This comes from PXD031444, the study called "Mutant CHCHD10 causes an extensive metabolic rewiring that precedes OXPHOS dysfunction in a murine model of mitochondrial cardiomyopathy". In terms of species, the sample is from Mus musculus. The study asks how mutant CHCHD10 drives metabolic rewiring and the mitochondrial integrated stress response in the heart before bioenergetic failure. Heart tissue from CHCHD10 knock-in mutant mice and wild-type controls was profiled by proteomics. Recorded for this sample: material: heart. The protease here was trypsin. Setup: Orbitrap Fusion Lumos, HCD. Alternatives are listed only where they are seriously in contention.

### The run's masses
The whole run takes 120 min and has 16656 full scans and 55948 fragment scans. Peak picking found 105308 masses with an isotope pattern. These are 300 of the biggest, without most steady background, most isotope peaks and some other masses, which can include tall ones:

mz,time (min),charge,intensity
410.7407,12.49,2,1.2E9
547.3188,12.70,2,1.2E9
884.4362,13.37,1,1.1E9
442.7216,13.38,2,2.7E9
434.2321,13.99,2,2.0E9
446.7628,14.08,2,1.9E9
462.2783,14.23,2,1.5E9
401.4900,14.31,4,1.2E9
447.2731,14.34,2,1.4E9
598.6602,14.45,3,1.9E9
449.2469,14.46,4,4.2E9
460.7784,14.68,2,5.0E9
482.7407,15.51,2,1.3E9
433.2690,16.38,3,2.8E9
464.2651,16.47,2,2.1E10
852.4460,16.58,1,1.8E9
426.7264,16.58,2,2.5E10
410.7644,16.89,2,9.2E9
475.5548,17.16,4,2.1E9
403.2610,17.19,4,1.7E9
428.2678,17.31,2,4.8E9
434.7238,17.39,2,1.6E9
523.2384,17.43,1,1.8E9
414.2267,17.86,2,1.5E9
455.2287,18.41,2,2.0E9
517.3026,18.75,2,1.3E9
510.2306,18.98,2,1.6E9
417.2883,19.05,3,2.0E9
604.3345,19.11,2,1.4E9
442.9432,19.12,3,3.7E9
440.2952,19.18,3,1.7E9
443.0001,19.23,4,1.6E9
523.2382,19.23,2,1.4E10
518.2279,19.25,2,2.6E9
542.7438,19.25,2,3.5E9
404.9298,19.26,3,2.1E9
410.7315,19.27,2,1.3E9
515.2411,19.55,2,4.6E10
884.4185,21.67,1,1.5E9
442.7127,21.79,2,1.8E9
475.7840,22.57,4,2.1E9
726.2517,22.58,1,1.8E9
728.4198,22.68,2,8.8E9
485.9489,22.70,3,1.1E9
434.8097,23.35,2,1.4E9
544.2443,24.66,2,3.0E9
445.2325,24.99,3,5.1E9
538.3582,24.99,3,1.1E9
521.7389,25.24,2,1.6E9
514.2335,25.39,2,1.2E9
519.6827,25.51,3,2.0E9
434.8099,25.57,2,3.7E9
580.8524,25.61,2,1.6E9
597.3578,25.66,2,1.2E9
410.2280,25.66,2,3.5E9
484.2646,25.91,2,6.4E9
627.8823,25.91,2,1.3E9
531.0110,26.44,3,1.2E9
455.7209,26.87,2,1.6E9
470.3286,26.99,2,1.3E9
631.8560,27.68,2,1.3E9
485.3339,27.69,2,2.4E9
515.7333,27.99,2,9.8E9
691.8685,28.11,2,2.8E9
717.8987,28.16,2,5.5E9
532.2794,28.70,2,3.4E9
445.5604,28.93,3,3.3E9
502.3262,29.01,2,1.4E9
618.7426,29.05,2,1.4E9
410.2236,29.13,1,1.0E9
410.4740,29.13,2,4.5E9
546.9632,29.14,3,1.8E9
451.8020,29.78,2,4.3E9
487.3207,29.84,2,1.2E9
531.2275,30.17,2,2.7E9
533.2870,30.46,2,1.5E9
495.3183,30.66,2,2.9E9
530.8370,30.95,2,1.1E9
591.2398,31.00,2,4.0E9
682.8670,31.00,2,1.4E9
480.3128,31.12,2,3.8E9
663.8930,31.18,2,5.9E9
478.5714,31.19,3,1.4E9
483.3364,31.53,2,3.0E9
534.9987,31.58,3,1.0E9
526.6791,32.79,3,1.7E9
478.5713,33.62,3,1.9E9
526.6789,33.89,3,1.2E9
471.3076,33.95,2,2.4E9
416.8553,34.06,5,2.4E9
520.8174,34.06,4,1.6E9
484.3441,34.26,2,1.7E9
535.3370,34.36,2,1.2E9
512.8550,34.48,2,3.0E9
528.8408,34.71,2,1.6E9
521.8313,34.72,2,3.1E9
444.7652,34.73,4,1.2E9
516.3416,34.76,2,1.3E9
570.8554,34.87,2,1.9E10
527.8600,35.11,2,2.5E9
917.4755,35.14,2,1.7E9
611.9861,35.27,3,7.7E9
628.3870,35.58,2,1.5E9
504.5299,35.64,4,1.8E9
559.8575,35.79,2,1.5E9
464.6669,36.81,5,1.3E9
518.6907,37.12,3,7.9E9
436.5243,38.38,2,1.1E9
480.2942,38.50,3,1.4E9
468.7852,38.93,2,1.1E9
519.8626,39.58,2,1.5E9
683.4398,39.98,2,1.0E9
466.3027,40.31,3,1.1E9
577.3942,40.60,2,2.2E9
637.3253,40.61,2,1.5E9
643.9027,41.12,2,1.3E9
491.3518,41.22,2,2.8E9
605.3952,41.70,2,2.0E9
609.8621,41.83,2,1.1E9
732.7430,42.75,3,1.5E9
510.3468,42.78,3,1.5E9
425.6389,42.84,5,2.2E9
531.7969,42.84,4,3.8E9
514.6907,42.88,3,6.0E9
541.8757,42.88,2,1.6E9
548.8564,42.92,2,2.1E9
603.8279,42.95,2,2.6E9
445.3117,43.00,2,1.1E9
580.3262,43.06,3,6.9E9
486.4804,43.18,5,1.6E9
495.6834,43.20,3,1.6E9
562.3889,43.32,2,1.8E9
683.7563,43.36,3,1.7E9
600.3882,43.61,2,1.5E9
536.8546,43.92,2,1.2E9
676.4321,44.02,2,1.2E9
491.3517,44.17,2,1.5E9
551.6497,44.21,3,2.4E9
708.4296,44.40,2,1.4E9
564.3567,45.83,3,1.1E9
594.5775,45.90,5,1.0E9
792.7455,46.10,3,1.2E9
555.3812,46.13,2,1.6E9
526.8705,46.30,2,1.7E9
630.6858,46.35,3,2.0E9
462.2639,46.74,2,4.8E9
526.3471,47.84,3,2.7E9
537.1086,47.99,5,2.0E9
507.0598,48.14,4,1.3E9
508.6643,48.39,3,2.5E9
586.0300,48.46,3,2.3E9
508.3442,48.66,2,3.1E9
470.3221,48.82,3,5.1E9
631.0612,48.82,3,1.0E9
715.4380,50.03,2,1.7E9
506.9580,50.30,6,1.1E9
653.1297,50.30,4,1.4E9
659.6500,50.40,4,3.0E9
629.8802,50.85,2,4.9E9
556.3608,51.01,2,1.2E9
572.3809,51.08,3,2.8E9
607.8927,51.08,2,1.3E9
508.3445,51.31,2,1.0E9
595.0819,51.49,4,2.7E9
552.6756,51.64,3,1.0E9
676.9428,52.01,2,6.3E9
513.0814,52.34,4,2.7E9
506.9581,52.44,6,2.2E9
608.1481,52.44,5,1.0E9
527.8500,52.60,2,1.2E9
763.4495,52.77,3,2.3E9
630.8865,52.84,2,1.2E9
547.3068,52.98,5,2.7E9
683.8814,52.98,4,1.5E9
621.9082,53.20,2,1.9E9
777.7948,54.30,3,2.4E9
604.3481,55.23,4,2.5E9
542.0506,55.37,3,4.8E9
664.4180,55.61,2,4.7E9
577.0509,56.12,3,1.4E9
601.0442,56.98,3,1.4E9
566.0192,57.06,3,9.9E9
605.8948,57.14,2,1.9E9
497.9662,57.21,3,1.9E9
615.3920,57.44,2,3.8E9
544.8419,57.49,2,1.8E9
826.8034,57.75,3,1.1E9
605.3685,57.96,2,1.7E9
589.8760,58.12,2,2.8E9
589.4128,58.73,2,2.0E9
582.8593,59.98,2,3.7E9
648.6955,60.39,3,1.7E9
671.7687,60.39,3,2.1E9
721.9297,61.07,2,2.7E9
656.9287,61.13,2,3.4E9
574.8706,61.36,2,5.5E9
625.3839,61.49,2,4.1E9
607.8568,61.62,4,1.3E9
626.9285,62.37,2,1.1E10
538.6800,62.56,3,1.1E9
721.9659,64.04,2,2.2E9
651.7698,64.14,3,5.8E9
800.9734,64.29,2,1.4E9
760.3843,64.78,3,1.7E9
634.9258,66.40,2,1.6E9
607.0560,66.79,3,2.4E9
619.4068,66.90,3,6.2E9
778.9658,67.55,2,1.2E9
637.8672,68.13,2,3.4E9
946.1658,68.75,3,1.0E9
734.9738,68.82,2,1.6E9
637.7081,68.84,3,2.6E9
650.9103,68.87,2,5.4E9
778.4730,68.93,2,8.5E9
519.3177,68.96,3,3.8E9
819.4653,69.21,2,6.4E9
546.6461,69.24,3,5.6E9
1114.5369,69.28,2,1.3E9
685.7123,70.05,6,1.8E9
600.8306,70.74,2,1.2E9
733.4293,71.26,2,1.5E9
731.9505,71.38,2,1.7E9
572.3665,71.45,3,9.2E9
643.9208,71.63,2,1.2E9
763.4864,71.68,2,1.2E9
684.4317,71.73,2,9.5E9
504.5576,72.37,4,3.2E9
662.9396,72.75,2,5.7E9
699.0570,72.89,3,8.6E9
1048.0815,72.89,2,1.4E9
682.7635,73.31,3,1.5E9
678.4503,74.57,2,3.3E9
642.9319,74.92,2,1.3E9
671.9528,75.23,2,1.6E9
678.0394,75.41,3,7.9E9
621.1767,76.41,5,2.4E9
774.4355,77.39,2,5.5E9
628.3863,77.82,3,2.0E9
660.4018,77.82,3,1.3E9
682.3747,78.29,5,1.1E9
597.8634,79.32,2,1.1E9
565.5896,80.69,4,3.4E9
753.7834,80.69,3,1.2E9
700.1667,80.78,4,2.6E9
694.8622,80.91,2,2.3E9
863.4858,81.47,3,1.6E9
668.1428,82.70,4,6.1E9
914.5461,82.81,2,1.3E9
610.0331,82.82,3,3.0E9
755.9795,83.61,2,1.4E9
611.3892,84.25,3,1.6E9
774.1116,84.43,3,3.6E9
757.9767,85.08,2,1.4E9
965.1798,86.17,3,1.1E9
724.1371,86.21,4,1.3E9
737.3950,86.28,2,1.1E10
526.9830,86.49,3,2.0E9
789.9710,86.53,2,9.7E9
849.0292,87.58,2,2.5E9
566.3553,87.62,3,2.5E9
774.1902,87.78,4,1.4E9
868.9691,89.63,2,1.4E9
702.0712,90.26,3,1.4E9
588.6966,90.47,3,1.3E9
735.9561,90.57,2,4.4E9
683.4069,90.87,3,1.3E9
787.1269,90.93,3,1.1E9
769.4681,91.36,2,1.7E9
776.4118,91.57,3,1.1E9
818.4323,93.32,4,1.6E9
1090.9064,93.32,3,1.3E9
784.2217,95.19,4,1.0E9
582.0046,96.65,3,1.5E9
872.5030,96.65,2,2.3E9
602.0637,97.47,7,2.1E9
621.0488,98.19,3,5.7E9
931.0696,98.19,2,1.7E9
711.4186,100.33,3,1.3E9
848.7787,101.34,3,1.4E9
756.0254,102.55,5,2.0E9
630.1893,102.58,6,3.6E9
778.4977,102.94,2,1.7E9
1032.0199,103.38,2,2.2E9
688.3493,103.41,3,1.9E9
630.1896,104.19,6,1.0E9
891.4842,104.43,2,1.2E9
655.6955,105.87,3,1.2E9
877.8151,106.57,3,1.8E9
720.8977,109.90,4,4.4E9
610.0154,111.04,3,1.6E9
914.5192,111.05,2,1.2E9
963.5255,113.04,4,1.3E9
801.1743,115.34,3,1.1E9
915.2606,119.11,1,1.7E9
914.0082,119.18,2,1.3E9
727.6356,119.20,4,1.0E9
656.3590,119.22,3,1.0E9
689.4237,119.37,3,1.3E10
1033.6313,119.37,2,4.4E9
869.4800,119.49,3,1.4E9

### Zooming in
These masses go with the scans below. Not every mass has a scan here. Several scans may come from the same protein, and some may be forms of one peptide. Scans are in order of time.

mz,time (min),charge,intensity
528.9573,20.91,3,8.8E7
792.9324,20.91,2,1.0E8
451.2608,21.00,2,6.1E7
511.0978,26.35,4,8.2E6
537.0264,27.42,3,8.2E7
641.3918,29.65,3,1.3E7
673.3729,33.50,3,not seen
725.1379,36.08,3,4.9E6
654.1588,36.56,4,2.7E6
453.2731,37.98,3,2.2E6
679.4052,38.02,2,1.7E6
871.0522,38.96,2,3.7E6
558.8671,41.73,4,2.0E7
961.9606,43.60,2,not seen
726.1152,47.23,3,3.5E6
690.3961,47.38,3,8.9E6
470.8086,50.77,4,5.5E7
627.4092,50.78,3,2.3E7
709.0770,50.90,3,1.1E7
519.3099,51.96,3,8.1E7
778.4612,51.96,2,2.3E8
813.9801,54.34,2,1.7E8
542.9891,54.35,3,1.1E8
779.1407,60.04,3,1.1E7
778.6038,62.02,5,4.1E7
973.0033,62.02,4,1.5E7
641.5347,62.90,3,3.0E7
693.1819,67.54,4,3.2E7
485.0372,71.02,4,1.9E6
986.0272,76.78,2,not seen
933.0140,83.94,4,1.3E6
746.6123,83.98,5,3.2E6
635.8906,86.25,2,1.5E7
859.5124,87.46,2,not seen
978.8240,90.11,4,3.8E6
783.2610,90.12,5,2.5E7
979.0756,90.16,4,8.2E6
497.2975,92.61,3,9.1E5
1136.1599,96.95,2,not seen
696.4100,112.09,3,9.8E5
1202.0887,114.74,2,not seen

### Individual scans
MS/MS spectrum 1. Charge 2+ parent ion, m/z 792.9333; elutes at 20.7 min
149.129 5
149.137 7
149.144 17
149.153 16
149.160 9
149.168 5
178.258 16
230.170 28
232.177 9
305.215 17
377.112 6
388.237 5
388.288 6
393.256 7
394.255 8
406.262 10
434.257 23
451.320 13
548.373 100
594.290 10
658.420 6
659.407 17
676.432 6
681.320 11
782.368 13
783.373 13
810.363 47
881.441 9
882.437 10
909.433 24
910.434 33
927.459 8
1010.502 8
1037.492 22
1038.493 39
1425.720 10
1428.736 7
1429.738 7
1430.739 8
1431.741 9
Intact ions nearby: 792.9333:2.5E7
Ranking:
  [TMTpro]-EC[Carbamidomethyl]SEVQPK[TMTpro]	almost certain, 99%
Labelled peaks:
intact tag 305.215
int. C[Carbamidomethyl]SE 377.112
a1 406.262
b1 434.257
y1 451.320
y2 548.373
b2 594.290
y3-18 658.420
y3-17 659.407
y3 676.432
b3 681.320
a4 782.368
a4 M+1 783.373
b4 810.363
a5 881.441
a5 M+1 882.437
b5 909.433
b6 1037.492

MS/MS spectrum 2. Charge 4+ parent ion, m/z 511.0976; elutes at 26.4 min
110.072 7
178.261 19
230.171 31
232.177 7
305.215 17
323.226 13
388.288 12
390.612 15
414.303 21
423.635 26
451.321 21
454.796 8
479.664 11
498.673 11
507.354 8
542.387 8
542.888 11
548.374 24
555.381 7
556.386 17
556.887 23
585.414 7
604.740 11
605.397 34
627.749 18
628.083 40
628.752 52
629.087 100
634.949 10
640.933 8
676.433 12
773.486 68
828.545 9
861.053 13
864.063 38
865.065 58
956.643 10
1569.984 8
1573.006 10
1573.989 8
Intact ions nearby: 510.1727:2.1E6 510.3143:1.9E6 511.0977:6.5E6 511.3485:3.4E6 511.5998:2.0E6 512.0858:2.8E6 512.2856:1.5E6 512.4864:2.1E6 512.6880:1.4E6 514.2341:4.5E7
Ranking:
  [TMTpro]-K[TMTpro]K[TMTpro]VPAGPK[TMTpro]	almost certain, 99%
Labelled peaks:
intact tag 305.215
b2(3+) 390.612
b3(3+) 423.635
y1 451.321
b5(3+) 479.664
b6(3+) 498.673
y2 548.374
b2(2+) 585.414
y3 605.397
b3(2+) 634.949
y4 676.433
y5 773.486

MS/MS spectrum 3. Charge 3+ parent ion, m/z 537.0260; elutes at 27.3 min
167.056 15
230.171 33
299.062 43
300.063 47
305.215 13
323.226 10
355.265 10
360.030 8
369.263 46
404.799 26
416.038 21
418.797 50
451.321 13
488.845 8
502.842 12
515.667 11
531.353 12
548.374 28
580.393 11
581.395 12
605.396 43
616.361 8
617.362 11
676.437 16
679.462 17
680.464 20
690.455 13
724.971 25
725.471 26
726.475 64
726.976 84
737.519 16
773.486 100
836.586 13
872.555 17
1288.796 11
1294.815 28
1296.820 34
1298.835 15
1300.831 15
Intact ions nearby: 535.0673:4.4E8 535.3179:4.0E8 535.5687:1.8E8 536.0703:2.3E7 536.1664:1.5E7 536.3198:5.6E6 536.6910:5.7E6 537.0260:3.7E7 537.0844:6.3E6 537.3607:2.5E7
Relative to scan 2, the neutral mass is about 432.31 Da lighter. Shared peaks include scan 2's y1, y2, y3, y4 and y5. Moved by the same mass, divided by the ion's charge: that scan's b2(2+) to 369.263 (b1(2+) here), b3(2+) to 418.797 (b2(2+) here).
Ranking:
  [TMTpro]-K[TMTpro]VPAGPK[TMTpro]	almost certain, 99%
Labelled peaks:
intact tag 305.215
b1(2+) 369.263
b2(2+) 418.797
y1 451.321
b4(2+) 502.842
b5(2+) 531.353
y2 548.374
y3 605.396
y4 676.437
b1 737.519
y5 773.486
b2 836.586
y6 872.555

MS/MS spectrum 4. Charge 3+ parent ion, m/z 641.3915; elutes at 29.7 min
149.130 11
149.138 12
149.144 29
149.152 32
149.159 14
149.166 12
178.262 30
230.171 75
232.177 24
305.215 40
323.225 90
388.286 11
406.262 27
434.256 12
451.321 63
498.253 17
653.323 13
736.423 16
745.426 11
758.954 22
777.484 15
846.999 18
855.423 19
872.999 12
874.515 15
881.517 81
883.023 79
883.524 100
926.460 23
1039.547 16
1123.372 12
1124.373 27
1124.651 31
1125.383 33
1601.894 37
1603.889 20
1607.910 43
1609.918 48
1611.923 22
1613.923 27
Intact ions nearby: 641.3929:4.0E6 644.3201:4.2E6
Ranking:
  [TMTpro]-TC[Carbamidomethyl]STTALK[TMTpro]K[TMTpro]	almost certain, 99%
Labelled peaks:
intact tag 305.215
b1 406.262
y1 451.321
b3 653.323
b8(2+) 736.423
y8(2+) 758.954
b5 855.423
b6 926.460
b7 1039.547

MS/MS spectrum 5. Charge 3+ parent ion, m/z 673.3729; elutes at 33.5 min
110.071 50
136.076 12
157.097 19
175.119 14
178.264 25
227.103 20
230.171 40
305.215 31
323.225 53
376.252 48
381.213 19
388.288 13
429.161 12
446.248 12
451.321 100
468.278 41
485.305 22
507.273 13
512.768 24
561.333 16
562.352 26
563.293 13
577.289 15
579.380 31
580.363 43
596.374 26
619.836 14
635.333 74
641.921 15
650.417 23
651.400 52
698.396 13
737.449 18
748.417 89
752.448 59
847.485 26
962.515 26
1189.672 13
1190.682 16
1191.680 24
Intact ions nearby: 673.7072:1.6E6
Ranking:
  YK[TMTpro]PESDELTAEK[TMTpro]	almost certain, 99%
Labelled peaks:
Imm-Y 136.076
intact tag 305.215
int. PESD 429.161
b5-18(2+) 446.248
y1 451.321
b6(2+) 512.768
y2-18 562.352
b7(2+) 577.289
y2 580.363
b2 596.374
y3 651.400
y4 752.448

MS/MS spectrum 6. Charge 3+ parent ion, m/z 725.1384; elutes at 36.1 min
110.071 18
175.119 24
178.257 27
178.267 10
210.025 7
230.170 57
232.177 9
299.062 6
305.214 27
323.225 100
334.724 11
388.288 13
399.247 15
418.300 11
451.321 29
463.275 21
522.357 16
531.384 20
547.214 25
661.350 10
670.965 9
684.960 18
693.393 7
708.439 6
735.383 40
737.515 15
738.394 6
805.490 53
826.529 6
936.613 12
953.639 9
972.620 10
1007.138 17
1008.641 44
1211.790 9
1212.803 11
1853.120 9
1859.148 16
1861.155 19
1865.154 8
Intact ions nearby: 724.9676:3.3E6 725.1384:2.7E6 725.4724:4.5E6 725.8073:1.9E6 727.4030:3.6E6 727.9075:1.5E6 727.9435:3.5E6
Ranking:
  [TMTpro]-K[TMTpro]AQK[TMTpro]PWAK[TMTpro]	almost certain, 99%
Labelled peaks:
intact tag 305.214
y1 451.321
y2 522.357
b4(2+) 684.960
y3 708.439
b1 737.515
y4 805.490
b6(2+) 826.529
b3 936.613

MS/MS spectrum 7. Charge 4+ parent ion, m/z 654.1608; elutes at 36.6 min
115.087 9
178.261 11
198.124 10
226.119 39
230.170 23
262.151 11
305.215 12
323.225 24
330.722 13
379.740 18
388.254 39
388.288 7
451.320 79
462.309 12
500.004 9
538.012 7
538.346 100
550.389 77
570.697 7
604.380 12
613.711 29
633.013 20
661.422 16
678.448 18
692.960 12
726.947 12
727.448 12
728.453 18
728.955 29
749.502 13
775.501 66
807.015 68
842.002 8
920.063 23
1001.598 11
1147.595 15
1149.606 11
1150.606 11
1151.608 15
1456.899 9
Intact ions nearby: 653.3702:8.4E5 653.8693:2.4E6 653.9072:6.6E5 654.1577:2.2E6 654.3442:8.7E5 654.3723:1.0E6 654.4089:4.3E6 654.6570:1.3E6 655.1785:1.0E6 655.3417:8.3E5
Ranking:
  [TMTpro]-K[TMTpro]K[TMTpro]GSALDPEPQVK[TMTpro]	almost certain, 99%
Labelled peaks:
int. PQ-28 198.124
int. PQ 226.119
intact tag 305.215
y4-17(2+) 379.740
y4(2+) 388.254
y1 451.320
b5(3+) 462.309
b6(3+) 500.004
b7(3+) 538.346
y2 550.389
b8(3+) 570.697
b9(3+) 613.711
y3-17 661.422
y3 678.448
b5(2+) 692.960
b6(2+) 749.502
y4 775.501
b7(2+) 807.015
b9(2+) 920.063
y6 1001.598

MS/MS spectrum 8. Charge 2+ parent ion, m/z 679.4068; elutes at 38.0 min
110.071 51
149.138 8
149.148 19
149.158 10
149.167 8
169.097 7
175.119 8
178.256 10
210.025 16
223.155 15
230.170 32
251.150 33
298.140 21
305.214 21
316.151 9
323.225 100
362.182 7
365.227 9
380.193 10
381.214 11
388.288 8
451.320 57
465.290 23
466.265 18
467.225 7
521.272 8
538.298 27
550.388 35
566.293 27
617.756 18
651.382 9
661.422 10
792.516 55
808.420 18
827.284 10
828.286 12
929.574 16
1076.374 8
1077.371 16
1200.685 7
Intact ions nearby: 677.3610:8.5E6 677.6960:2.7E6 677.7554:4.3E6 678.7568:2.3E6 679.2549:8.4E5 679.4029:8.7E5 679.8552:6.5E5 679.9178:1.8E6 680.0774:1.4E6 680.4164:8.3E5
Ranking:
  VSELHLEVK[TMTpro]	almost certain, 99%
Labelled peaks:
Imm-H 110.071
b2-18 169.097
int. LH-28 223.155
int. LH 251.150
b3-18 298.140
intact tag 305.214
b3 316.151
int. ELH-18 362.182
int. ELH 380.193
y1 451.320
y5(2+) 465.290
int. SELH 467.225
a5 538.298
y2 550.388
b5 566.293
y3-18 661.422
y4 792.516
b7 808.420
y5 929.574

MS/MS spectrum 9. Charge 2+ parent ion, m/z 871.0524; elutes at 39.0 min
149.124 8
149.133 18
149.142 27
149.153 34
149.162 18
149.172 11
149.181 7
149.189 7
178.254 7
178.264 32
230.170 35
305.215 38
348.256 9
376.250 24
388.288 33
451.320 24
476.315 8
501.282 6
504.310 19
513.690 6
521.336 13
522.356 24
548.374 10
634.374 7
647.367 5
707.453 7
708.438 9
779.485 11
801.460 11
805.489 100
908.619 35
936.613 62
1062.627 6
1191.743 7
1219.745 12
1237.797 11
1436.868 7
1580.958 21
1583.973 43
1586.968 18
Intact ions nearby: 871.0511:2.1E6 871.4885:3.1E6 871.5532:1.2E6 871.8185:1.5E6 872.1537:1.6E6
Compared with scan 6, this peptide measures about 432.30 Da lighter. Shared peaks include that scan's y1, y2, y3 and y4. Shifted by that mass: scan 6's b3 to 504.310 (b2 here).
Ranking:
  [TMTpro]-AQK[TMTpro]PWAK[TMTpro]	almost certain, 99%
Labelled peaks:
intact tag 305.215
a1 348.256
b1 376.250
y1 451.320
a2 476.315
b2 504.310
y2 522.356
y3 708.438
y4 805.489
a3 908.619
b3 936.613
a5 1191.743
b5 1219.745
y5 1237.797

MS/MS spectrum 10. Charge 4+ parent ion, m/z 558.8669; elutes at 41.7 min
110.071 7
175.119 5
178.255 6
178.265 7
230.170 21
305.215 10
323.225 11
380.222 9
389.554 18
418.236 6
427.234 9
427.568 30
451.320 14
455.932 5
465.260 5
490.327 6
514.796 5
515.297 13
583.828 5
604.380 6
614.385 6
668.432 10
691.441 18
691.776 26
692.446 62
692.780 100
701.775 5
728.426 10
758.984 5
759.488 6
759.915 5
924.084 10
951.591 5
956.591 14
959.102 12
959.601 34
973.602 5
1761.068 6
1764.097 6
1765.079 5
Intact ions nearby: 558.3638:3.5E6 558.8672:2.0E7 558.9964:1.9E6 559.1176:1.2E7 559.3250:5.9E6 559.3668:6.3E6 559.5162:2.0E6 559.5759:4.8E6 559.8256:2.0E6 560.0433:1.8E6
Ranking:
  [TMTpro]-LK[TMTpro]EVEAAK[TMTpro]K[TMTpro]	highly likely, 90%
Labelled peaks:
intact tag 305.215
y1 451.320
b3(2+) 490.327
b5(2+) 604.380
b8-18 1764.097
b8-17 1765.079

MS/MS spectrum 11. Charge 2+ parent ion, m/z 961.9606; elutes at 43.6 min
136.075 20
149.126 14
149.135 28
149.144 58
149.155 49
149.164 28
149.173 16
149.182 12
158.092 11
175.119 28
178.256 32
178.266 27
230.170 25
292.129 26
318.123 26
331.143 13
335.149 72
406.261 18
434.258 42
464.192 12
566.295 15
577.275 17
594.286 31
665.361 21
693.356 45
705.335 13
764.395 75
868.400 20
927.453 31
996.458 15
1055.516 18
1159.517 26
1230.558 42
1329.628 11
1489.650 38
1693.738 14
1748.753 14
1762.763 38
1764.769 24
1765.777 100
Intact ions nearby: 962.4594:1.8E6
Ranking:
  [TMTpro]-EC[Carbamidomethyl]VAYQYQLEC[Carbamidomethyl]R	almost certain, 99%
Labelled peaks:
Imm-Y 136.075
y1-17 158.092
y1 175.119
int. YQ 292.129
y2-17 318.123
int. C[Carbamidomethyl]VA 331.143
y2 335.149
a1 406.261
b1 434.258
y3 464.192
a2 566.295
y4 577.275
b2 594.286
a3 665.361
b3 693.356
y5 705.335
b4 764.395
y6 868.400
b5 927.453
y7 996.458
b6 1055.516
y8 1159.517
y9 1230.558
y10 1329.628
y11 1489.650

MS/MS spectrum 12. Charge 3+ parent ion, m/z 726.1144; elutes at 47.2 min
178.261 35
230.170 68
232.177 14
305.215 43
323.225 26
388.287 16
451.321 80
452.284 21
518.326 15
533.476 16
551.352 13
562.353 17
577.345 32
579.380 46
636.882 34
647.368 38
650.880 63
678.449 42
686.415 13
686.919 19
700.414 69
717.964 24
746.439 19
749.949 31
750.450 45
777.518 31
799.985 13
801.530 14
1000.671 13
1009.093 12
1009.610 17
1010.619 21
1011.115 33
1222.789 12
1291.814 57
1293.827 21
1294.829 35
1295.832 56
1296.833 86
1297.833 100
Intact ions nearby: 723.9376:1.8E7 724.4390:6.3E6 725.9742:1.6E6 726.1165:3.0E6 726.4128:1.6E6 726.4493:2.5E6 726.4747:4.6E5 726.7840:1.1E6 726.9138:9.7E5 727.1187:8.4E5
Ranking:
  [TMTpro]-GK[TMTpro]GASGSFVVVQK[TMTpro]	almost certain, 99%
Labelled peaks:
intact tag 305.215
y1 451.321
y2-17 562.353
b7(2+) 577.345
y2 579.380
b8(2+) 650.880
y3 678.449
b9(2+) 700.414
b10(2+) 749.949
b10(2+) M+1 750.450
y4 777.518

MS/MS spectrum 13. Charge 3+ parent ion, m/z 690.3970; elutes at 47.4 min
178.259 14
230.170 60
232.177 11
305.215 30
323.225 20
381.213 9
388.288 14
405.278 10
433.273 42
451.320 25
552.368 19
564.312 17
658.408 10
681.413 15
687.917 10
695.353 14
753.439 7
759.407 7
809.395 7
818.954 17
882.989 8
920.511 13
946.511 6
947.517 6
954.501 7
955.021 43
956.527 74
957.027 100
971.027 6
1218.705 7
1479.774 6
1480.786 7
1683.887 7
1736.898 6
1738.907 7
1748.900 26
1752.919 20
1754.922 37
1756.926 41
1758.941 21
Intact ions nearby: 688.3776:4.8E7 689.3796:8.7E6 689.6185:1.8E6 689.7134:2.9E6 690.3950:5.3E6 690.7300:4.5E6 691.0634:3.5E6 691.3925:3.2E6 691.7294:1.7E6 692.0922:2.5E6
Ranking:
  [TMTpro]-QMMGGFK[TMTpro]ETK[TMTpro]	almost certain, 99%
Labelled peaks:
intact tag 305.215
a1 405.278
b1 433.273
y1 451.320
y2 552.368
b2 564.312
y3 681.413
y7(2+) 687.917
b3 695.353
y8(2+) 753.439
b8(2+) 759.407
b5 809.395
y9(2+) 818.954

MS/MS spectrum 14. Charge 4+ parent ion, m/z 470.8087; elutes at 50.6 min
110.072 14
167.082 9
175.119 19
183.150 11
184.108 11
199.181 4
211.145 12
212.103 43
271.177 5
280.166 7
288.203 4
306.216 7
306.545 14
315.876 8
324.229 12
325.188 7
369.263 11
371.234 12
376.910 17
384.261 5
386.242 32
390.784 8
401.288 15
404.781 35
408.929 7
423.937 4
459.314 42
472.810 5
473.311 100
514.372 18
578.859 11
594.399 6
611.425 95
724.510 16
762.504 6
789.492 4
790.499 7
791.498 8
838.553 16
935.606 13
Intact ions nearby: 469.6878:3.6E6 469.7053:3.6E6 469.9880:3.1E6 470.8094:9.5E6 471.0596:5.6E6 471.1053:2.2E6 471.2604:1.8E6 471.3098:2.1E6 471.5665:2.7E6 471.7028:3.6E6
Ranking:
  [TMTpro]-K[TMTpro]AHPNLPILIR	almost certain, 99%
Labelled peaks:
Imm-H 110.072
y1 175.119
int. LP-28 183.150
int. PN-28 184.108
int. LP 211.145
int. PN 212.103
y2-17 271.177
y2 288.203
y5(2+) 306.216
b3(3+) 315.876
int. LPI 324.229
int. PNL 325.188
b1(2+) 369.263
y3-17 384.261
b5(3+) 386.242
y3 401.288
b2(2+) 404.781
b6(3+) 423.937
b3(2+) 473.311
y4 514.372
b5(2+) 578.859
y5-17 594.399
y5 611.425
y6 724.510
y7 838.553
y8 935.606

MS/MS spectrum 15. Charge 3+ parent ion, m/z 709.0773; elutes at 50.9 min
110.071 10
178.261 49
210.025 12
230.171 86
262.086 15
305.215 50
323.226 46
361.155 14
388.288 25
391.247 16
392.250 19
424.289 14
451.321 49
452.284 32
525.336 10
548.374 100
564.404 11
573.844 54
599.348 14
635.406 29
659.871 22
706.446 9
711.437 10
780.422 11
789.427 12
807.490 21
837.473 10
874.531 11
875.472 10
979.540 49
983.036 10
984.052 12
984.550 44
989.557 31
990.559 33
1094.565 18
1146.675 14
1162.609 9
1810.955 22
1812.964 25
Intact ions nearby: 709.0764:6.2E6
Ranking:
  [TMTpro]-FFK[TMTpro]N[Deamidated]GDTASPK[TMTpro]	almost certain, 99%
Labelled peaks:
intact tag 305.215
a1 424.289
y1 451.321
b1 452.284
y2 548.374
b4(2+) 573.844
b2 599.348
y3 635.406
b6(2+) 659.871
y4 706.446
b9-18(2+) 780.422
b9(2+) 789.427
y5 807.490
y10(2+) 837.473
y7 979.540
y8 1094.565
b4 1146.675

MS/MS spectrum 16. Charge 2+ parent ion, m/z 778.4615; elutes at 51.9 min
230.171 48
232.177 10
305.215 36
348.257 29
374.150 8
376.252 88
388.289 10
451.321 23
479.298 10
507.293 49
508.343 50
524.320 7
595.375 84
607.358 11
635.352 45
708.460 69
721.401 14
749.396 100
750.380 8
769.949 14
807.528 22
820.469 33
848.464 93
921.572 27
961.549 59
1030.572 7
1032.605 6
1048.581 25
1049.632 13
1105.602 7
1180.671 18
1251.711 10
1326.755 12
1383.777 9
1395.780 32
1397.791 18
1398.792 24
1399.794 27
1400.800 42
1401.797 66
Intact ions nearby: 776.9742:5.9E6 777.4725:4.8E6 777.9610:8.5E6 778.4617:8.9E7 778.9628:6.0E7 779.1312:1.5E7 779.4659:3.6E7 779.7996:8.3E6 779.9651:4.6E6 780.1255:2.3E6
Ranking:
  [TMTpro]-AMQNVLSGK[TMTpro]	almost certain, 99%
Labelled peaks:
intact tag 305.215
a1 348.257
int. MQN 374.150
b1 376.252
y1 451.321
a2 479.298
b2 507.293
y2 508.343
y3 595.375
a3 607.358
b3 635.352
y4 708.460
a4 721.401
b4 749.396
precursor-17(2+) 769.949
y5 807.528
a5 820.469
b5 848.464
y6 921.572
b6 961.549
b7-18 1030.572
y7-17 1032.605
b7 1048.581
y7 1049.632
b8 1105.602
y8 1180.671

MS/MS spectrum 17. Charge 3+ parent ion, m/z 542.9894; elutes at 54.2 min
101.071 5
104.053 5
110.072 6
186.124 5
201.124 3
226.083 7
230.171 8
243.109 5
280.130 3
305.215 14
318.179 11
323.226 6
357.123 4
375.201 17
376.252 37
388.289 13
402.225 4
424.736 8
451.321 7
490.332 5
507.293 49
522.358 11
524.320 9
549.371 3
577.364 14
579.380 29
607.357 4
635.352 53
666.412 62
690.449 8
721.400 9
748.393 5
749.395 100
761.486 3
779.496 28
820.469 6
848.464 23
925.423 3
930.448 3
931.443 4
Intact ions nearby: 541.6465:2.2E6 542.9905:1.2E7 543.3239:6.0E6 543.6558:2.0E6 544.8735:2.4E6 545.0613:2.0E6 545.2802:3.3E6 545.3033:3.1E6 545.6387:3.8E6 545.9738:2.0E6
Against scan 16, the neutral mass is about 71.04 Da heavier. Recurring here: scan 16's b1, b2, b3, b4 and b5. Moved by the same mass: scan 16's y1 to 522.358 (y2 here), y2 to 579.380 (y3 here), y3 to 666.412 (y4 here), y4 to 779.496 (y5 here).
Ranking:
  [TMTpro]-AMQNVLSGK[TMTpro]A	almost certain, 99%
Labelled peaks:
Imm-Q 101.071
Imm-M 104.053
int. LS 201.124
int. QN 243.109
intact tag 305.215
b1 376.252
int. GK[TMTpro] 490.332
b2 507.293
y2 522.358
int. SGK[TMTpro] 577.364
y3 579.380
a3 607.357
b3 635.352
y4 666.412
int. LSGK[TMTpro] 690.449
a4 721.400
b4 749.395
y5-18 761.486
y5 779.496
a5 820.469
b5 848.464

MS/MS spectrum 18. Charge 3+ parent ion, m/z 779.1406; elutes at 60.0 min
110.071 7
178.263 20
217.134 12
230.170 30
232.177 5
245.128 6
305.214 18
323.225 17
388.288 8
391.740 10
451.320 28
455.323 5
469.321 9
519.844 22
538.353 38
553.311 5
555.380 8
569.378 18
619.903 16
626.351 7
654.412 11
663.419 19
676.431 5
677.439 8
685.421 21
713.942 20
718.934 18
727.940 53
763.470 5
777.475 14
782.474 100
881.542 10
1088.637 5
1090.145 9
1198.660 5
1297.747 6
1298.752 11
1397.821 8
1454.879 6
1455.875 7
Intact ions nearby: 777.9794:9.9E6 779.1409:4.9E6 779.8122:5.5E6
Ranking:
  [TMTpro]-SK[TMTpro]ITVTSEVPFSK[TMTpro]	almost certain, 99%
Labelled peaks:
int. PF-28 217.134
int. PF 245.128
intact tag 305.214
y4(2+) 391.740
y1 451.320
b3(2+) 469.321
b4(2+) 519.844
y2 538.353
b5(2+) 569.378
b6(2+) 619.903
b7-18(2+) 654.412
b7(2+) 663.419
y3 685.421
b8-18(2+) 718.934
b8(2+) 727.940
b9(2+) 777.475
y4 782.474
y5 881.542
y8 1198.660
b8 1454.879
b8 M+1 1455.875

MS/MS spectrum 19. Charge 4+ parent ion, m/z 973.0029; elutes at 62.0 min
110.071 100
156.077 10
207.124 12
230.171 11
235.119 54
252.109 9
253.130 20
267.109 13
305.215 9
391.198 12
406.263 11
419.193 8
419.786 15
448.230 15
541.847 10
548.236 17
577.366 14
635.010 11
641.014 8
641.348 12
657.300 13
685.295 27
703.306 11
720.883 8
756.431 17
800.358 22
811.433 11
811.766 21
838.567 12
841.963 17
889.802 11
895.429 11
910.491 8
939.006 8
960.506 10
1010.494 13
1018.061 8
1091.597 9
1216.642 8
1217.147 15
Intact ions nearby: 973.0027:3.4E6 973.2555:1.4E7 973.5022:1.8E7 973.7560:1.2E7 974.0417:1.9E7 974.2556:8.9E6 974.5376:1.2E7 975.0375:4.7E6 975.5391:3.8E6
Ranking:
  [TMTpro]-TK[TMTpro]PFAWGDGNHTLFHNPHVNPLPTGYEHP	highly likely, 90%
Labelled peaks:
Imm-H 110.071
y2-18 235.119
int. NH 252.109
y2 253.130
int. EH 267.109
intact tag 305.215
b1 406.263
int. PTGY 419.193
b2(2+) 419.786
int. NPHV 448.230
b4(2+) 541.847
int. PTGYE 548.236
b5(2+) 577.366
b12(3+) 641.014
b12(3+) M+1 641.348
y6-18 685.295
y6 703.306
b8(2+) 756.431
y7 800.358
b16(3+) 811.433
b16(3+) M+1 811.766
b2 838.567
b10(2+) 841.963
y8-18 895.429
b11(2+) 910.491
b20(3+) 960.506
y9 1010.494
b16(2+) 1216.642
b16(2+) M+1 1217.147

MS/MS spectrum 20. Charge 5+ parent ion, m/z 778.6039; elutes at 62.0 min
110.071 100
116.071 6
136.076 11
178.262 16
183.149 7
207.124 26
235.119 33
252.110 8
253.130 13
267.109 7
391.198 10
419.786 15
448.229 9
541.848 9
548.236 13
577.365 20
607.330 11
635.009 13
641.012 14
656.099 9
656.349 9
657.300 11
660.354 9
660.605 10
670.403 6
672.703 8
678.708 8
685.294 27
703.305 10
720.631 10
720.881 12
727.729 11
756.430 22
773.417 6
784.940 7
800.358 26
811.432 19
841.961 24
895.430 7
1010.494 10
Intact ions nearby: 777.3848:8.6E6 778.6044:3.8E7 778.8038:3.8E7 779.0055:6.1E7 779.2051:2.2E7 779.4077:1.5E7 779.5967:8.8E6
Same neutral mass as scan 19, in a different charge state and at about the same time. Recurring here: scan 19's b8(2+), b10(2+), b12(3+), b16(3+), y2, y6, y7 and y9.
Ranking:
  [TMTpro]-TK[TMTpro]PFAWGDGNHTLFHNPHVNPLPTGYEHP	almost certain, 99%
Labelled peaks:
Imm-H 110.071
y1 116.071
Imm-Y 136.076
y2-18 235.119
int. NH 252.110
y2 253.130
int. EH 267.109
b2(2+) 419.786
int. NPHV 448.229
b4(2+) 541.848
int. PTGYE 548.236
b5(2+) 577.365
b11(3+) 607.330
b12(3+) 641.012
b6(2+) 670.403
b13(3+) 678.708
y6-18 685.294
y6 703.305
b14(3+) 727.729
b8(2+) 756.430
b15(3+) 773.417
b9(2+) 784.940
y7 800.358
b16(3+) 811.432
b10(2+) 841.961
y8-18 895.430
y9 1010.494

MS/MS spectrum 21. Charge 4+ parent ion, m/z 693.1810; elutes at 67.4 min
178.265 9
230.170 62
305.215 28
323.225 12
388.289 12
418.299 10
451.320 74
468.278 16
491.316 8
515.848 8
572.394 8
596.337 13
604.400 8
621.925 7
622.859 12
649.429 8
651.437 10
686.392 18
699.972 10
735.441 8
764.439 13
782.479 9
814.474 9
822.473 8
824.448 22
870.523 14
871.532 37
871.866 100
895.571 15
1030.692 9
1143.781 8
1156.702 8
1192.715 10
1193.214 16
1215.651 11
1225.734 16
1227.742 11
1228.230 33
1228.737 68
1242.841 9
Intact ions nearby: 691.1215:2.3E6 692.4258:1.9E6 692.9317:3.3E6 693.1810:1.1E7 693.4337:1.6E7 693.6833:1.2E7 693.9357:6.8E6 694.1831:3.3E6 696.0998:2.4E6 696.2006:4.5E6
Ranking:
  [TMTpro]-YQLDK[TMTpro]DGVVLFK[TMTpro]K[TMTpro]	almost certain, 99%
Labelled peaks:
intact tag 305.215
y1 451.320
b1 468.278
y3(2+) 515.848
y4(2+) 572.394
b2 596.337
y5(2+) 621.925
y9(3+) 649.429
b6(2+) 686.392
y7(2+) 699.972
b8(2+) 764.439
b4 824.448
b10(2+) 870.523
y3 1030.692
y4 1143.781
y5 1242.841
Another precursor seems to contribute: [TMTpro]-SVLMSLK[TMTpro] (2+, m/z 693.44): b2 491.316, b3 604.400, y3 651.437, b4 735.441, y4 782.479, b5 822.473

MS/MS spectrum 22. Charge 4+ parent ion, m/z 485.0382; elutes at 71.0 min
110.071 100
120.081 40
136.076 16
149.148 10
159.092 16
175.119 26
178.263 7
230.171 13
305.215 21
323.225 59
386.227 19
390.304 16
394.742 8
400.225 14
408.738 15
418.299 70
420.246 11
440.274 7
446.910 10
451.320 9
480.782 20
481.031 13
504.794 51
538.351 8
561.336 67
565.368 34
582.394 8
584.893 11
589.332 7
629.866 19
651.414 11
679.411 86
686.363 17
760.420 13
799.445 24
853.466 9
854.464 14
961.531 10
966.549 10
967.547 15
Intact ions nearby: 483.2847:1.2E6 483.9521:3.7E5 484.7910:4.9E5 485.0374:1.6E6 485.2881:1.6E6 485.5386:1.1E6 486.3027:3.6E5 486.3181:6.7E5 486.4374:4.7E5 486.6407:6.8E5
Ranking:
  [TMTpro]-FLNHLWTRNK[TMTpro]	highly likely, 85%
  [TMTpro]-LFNHLWTRNK[TMTpro]	less likely, 5%
Labelled peaks under the best match:
Imm-H 110.071
Imm-F 120.081
Imm-W 159.092
intact tag 305.215
b4-17(2+) 400.225
b4(2+) 408.738
y7(3+) 420.246
y1 451.320
precursor-17(4+) 480.782
precursor-17(4+) M+1 481.031
y5(2+) 504.794
y6(2+) 561.336
b2 565.368
y7(2+) 629.866
a3 651.414
b3 679.411
b4-17 799.445

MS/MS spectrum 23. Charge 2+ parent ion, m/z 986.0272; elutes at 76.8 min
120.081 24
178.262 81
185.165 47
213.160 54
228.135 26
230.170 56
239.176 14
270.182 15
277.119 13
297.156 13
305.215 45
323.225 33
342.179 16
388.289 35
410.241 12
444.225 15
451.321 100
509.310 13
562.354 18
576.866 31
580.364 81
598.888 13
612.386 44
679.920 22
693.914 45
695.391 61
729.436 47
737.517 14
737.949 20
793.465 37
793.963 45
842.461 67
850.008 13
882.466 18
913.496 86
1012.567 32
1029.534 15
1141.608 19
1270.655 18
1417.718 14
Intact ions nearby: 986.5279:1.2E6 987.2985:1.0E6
Ranking:
  VLVGANFEEVAFDEK[TMTpro]	almost certain, 99%
Labelled peaks:
Imm-F 120.081
a2 185.165
b2 213.160
int. VGA 228.135
int. LVG 270.182
int. FE 277.119
intact tag 305.215
int. VGAN 342.179
y1 451.321
y2-18 562.354
y2 580.364
y3 695.391
y4 842.461
y5 913.496
y6 1012.567
y7 1141.608
y8 1270.655
y9 1417.718

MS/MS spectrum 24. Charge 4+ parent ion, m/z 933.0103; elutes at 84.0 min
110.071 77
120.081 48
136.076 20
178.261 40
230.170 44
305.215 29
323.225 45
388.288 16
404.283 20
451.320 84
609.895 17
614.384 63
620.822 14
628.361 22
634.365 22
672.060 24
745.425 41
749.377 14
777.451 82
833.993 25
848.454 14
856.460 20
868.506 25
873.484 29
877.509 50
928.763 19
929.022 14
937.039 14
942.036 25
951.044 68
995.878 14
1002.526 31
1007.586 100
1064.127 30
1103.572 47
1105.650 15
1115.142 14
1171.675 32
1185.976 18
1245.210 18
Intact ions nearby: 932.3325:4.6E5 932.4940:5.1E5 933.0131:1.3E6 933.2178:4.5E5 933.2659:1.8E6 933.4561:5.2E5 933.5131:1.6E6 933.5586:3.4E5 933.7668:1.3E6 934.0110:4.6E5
Ranking:
  [TMTpro]-RK[TMTpro]PVEGYDISFLITNFHTEQMYK[TMTpro]	almost certain, 99%
Labelled peaks:
Imm-H 110.071
Imm-F 120.081
Imm-Y 136.076
intact tag 305.215
y1 451.320
b5(2+) 609.895
y2 614.384
y7(2+) 620.822
b11(3+) 634.365
b12(3+) 672.060
y3 745.425
b8(2+) 777.451
b9(2+) 833.993
y4-17 856.460
b10-18(2+) 868.506
y4 873.484
b10(2+) 877.509
precursor-17(4+) 928.763
precursor-17(4+) M+1 929.022
b11-18(2+) 942.036
b11(2+) 951.044
y5 1002.526
b12(2+) 1007.586
b13(2+) 1064.127
y6 1103.572
b14-18(2+) 1105.650
b15(2+) 1171.675
b16(2+) 1245.210

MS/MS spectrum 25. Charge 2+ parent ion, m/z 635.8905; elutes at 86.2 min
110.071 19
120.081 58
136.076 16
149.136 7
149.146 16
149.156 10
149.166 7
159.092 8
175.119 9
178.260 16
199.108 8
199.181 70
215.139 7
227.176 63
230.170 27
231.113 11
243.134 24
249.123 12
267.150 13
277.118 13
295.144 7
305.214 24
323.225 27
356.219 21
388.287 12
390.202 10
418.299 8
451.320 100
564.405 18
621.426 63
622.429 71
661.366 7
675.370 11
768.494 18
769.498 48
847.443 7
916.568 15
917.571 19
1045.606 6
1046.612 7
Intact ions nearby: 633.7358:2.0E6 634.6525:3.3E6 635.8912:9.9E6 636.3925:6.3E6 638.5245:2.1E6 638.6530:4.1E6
Ranking:
  ILEFFGLK[TMTpro]	almost certain, 99%
Labelled peaks:
Imm-F 120.081
a2 199.181
int. LE-28 215.139
b2 227.176
int. LE 243.134
int. EF-28 249.123
int. FF-28 267.150
int. EF 277.118
int. FF 295.144
intact tag 305.214
b3 356.219
int. LEF 390.202
y1 451.320
y2 564.405
y3 621.426
y4 768.494

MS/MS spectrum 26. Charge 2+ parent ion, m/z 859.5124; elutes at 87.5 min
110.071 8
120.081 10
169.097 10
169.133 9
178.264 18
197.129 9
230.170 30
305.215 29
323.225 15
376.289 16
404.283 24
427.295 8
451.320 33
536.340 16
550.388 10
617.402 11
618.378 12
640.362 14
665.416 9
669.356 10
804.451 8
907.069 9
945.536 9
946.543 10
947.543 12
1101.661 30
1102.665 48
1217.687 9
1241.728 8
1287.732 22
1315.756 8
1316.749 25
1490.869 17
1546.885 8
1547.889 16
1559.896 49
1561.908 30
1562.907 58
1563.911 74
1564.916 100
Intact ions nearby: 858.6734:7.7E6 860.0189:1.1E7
Ranking: no reliable match

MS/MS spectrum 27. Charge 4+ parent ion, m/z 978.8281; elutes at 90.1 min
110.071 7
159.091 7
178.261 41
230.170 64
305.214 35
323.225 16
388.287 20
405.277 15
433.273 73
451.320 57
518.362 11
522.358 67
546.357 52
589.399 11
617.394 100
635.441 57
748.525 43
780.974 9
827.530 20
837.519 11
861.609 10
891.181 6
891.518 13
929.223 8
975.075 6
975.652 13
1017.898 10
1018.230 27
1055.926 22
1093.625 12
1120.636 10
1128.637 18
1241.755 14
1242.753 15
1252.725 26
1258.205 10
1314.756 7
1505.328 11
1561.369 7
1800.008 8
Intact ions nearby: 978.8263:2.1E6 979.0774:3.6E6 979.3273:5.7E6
Ranking:
  [TMTpro]-QLAPIWDK[TMTpro]LGETYK[TMTpro]DHENIIIAK[TMTpro]	almost certain, 99%
Labelled peaks:
Imm-H 110.071
Imm-W 159.091
intact tag 305.214
a1 405.277
b1 433.273
y1 451.320
a2 518.362
y2 522.358
b2 546.357
a3 589.399
b3 617.394
y3 635.441
y4 748.525
b8(2+) 780.974
b5 827.530
b9(2+) 837.519
y5 861.609
b15(3+) 891.181
b15(3+) M+1 891.518
y6 975.652
b18(3+) 1017.898
b18(3+) M+1 1018.230
b7 1128.637
y8 1241.755
y8 M+1 1242.753

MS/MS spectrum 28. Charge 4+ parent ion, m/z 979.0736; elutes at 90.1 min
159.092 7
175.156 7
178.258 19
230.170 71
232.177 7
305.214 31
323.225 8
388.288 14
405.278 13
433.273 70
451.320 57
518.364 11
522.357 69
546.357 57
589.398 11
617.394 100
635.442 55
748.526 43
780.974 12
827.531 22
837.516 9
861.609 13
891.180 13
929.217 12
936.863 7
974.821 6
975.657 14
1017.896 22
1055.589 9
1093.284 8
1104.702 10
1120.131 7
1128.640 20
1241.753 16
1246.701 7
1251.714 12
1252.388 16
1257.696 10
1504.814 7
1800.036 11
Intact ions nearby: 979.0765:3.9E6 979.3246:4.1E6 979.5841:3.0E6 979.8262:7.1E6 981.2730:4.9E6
Ranking:
  [TMTpro]-QLAPIWDK[TMTpro]LGETYK[TMTpro]DHENIIIAK[TMTpro] with an M+1 precursor	almost certain, 99%
Labelled peaks:
Imm-W 159.092
intact tag 305.214
a1 405.278
b1 433.273
y1 451.320
a2 518.364
y2 522.357
b2 546.357
a3 589.398
b3 617.394
y3 635.442
y4 748.526
b8(2+) 780.974
b5 827.531
b9(2+) 837.516
y5 861.609
b15(3+) 891.180
b16(3+) 936.863
y6 975.657
b18(3+) 1017.896
b19(3+) 1055.589
b20(3+) 1093.284
y7 1104.702
y14(2+) 1120.131
b7 1128.640
y8 1241.753

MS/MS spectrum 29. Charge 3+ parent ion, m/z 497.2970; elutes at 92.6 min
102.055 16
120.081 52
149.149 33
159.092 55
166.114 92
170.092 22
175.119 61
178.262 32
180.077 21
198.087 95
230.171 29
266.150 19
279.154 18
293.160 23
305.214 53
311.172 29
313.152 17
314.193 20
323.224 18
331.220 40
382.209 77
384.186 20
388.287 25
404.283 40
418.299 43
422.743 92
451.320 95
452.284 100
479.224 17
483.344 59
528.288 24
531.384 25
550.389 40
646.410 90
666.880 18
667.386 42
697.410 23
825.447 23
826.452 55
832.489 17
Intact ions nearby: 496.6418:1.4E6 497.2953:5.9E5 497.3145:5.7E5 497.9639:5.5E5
Ranking:
  [TMTpro]-LLDWLVDRR	almost certain, 99%
Labelled peaks:
Imm-W 159.092
y2(2+) 166.114
y1 175.119
intact tag 305.214
y2-17 314.193
y2 331.220
b1 418.299
y6(2+) 422.743
y4-17 528.288
b2 531.384
b3 646.410
b4 832.489

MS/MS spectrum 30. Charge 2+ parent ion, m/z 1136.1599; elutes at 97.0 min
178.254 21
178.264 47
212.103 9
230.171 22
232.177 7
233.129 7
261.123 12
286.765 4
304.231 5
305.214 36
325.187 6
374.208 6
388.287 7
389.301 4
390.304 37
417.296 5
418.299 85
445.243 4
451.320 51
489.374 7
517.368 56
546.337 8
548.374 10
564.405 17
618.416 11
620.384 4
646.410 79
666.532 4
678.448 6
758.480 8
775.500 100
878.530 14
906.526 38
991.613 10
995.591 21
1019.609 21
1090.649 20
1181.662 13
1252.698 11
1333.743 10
Ranking:
  [TMTpro]-IVEPYIAWGYPNLK[TMTpro]	almost certain, 99%
Labelled peaks:
int. PN 212.103
int. PY-28 233.129
int. PY 261.123
intact tag 305.214
int. PNL 325.187
int. PYI 374.208
a1 390.304
b1 418.299
int. PYIA 445.243
y1 451.320
a2 489.374
b2 517.368
y2 564.405
a3 618.416
b3 646.410
y3 678.448
y4-17 758.480
y4 775.500
a5 878.530
b5 906.526
a6 991.613
y6 995.591
b6 1019.609
b7 1090.649
y7 1181.662
y8 1252.698
b9 1333.743

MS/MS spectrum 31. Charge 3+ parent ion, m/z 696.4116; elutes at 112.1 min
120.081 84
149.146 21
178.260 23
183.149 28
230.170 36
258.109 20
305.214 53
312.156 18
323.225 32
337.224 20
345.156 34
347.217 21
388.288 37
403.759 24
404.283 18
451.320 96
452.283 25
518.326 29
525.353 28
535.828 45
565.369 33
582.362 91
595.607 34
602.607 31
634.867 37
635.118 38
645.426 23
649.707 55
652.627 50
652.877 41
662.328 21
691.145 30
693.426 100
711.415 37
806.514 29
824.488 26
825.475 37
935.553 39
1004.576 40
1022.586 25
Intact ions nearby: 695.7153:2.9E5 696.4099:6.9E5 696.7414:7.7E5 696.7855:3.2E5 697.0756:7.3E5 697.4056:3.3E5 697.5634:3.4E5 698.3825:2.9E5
Ranking:
  [TMTpro]-FLQLESLQELMK[TMTpro]	almost certain, 99%
Labelled peaks:
Imm-F 120.081
intact tag 305.214
y1 451.320
b1 452.283
b2 565.369
y2 582.362
b3 693.426
b4 806.514
y4 824.488
b5 935.553
b6-18 1004.576
b6 1022.586

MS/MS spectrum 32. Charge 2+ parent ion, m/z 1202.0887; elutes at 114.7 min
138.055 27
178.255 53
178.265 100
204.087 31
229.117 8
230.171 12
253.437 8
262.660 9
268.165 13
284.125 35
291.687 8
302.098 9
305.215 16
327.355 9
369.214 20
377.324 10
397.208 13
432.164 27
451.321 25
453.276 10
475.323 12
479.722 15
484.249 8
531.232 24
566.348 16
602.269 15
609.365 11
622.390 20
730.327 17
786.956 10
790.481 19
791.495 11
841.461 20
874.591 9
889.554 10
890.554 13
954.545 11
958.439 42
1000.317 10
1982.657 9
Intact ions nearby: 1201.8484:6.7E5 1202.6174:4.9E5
Ranking: unassigned

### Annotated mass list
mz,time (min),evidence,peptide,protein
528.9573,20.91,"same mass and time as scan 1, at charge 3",[TMTpro]-EC[Carbamidomethyl]SEVQPK[TMTpro],Ndufa2
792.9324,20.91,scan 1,[TMTpro]-EC[Carbamidomethyl]SEVQPK[TMTpro],Ndufa2
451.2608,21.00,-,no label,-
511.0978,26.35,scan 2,[TMTpro]-K[TMTpro]K[TMTpro]VPAGPK[TMTpro],Rpl7
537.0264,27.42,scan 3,[TMTpro]-K[TMTpro]VPAGPK[TMTpro],Rpl7
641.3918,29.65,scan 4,[TMTpro]-TC[Carbamidomethyl]STTALK[TMTpro]K[TMTpro],Hp1bp3
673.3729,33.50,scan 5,YK[TMTpro]PESDELTAEK[TMTpro],P4hb
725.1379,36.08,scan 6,[TMTpro]-K[TMTpro]AQK[TMTpro]PWAK[TMTpro],Pacsin2 (or a close relative)
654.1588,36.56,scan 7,[TMTpro]-K[TMTpro]K[TMTpro]GSALDPEPQVK[TMTpro],Hp1bp3
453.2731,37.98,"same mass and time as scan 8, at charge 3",VSELHLEVK[TMTpro],Pacsin2
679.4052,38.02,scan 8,VSELHLEVK[TMTpro],Pacsin2
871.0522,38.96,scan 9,[TMTpro]-AQK[TMTpro]PWAK[TMTpro],Pacsin2 (or a close relative)
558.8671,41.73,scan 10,[TMTpro]-LK[TMTpro]EVEAAK[TMTpro]K[TMTpro],Pacsin2
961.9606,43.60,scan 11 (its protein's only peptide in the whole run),[TMTpro]-EC[Carbamidomethyl]VAYQYQLEC[Carbamidomethyl]R,Sync (rests on one peptide)
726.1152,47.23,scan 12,[TMTpro]-GK[TMTpro]GASGSFVVVQK[TMTpro],Hp1bp3
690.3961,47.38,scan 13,[TMTpro]-QMMGGFK[TMTpro]ETK[TMTpro],Pacsin2
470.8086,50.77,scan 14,[TMTpro]-K[TMTpro]AHPNLPILIR,Ndufa2
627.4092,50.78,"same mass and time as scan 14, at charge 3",[TMTpro]-K[TMTpro]AHPNLPILIR,Ndufa2
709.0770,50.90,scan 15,[TMTpro]-FFK[TMTpro]N[Deamidated]GDTASPK[TMTpro],P4hb
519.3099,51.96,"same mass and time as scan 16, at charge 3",[TMTpro]-AMQNVLSGK[TMTpro],Ndufa2
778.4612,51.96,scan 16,[TMTpro]-AMQNVLSGK[TMTpro],Ndufa2
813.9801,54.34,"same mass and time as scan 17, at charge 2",[TMTpro]-AMQNVLSGK[TMTpro]A,Ndufa2
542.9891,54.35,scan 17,[TMTpro]-AMQNVLSGK[TMTpro]A,Ndufa2
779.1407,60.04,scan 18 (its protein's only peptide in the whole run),[TMTpro]-SK[TMTpro]ITVTSEVPFSK[TMTpro],Rpl22 (rests on one peptide)
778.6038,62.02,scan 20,[TMTpro]-TK[TMTpro]PFAWGDGNHTLFHNPHVNPLPTGYEHP,Cox6a2
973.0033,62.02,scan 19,[TMTpro]-TK[TMTpro]PFAWGDGNHTLFHNPHVNPLPTGYEHP,Cox6a2
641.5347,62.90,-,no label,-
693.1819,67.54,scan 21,[TMTpro]-YQLDK[TMTpro]DGVVLFK[TMTpro]K[TMTpro],P4hb
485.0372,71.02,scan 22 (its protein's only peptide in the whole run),[TMTpro]-FLNHLWTRNK[TMTpro],Ftdc2 (rests on one peptide)
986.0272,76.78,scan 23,VLVGANFEEVAFDEK[TMTpro],P4hb
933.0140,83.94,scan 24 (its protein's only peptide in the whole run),[TMTpro]-RK[TMTpro]PVEGYDISFLITNFHTEQMYK[TMTpro],Arpc4 (rests on one peptide)
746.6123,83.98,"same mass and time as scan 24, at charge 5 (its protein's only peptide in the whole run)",[TMTpro]-RK[TMTpro]PVEGYDISFLITNFHTEQMYK[TMTpro],Arpc4 (rests on one peptide)
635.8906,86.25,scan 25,ILEFFGLK[TMTpro],P4hb
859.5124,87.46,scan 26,no label,-
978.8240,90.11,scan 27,[TMTpro]-QLAPIWDK[TMTpro]LGETYK[TMTpro]DHENIIIAK[TMTpro],P4hb
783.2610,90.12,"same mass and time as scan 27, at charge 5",[TMTpro]-QLAPIWDK[TMTpro]LGETYK[TMTpro]DHENIIIAK[TMTpro],P4hb
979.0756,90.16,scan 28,[TMTpro]-QLAPIWDK[TMTpro]LGETYK[TMTpro]DHENIIIAK[TMTpro] with an M+1 precursor,P4hb
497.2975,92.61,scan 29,[TMTpro]-LLDWLVDRR,Cdk5rap3
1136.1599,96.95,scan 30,[TMTpro]-IVEPYIAWGYPNLK[TMTpro],Rpl7
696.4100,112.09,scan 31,[TMTpro]-FLQLESLQELMK[TMTpro],Gbf1
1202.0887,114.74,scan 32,no label,-

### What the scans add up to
- Scans 1, 14, 16 and 17: 4 peptides of NADH dehydrogenase [ubiquinone] 1 alpha subcomplex subunit 2 (Ndufa2, Q9CQ75). These scans cover residues 46-64 and 90-99 of its 99 residues.
- Scans 2, 3 and 30: 3 peptides of Large ribosomal subunit protein uL30 (Rpl7, P14148). These scans cover residues 20-27 and 157-170 of its 270 residues.
- Scans 4, 7 and 12: 3 peptides of Heterochromatin protein 1-binding protein 3 (Hp1bp3, Q3TEA8). These scans cover residues 223-235, 246-258 and 358-366 of its 554 residues.
- Scans 5, 15, 21, 23, 25, 27 and 28: 6 peptides of Protein disulfide-isomerase (P4hb, P09103). These scans cover residues 106-116, 198-210, 303-310, 329-340, 373-387 and 404-426 of its 509 residues.
- Scans 6, 8, 9, 10 and 13: 5 peptides of Protein kinase C and casein kinase substrate in neurons protein 2 (Pacsin2, Q9WVE8). These scans cover residues 93-101, 123-132, 140-147 and 149-157 of its 486 residues. 2 of the peptides could also come from a close relative.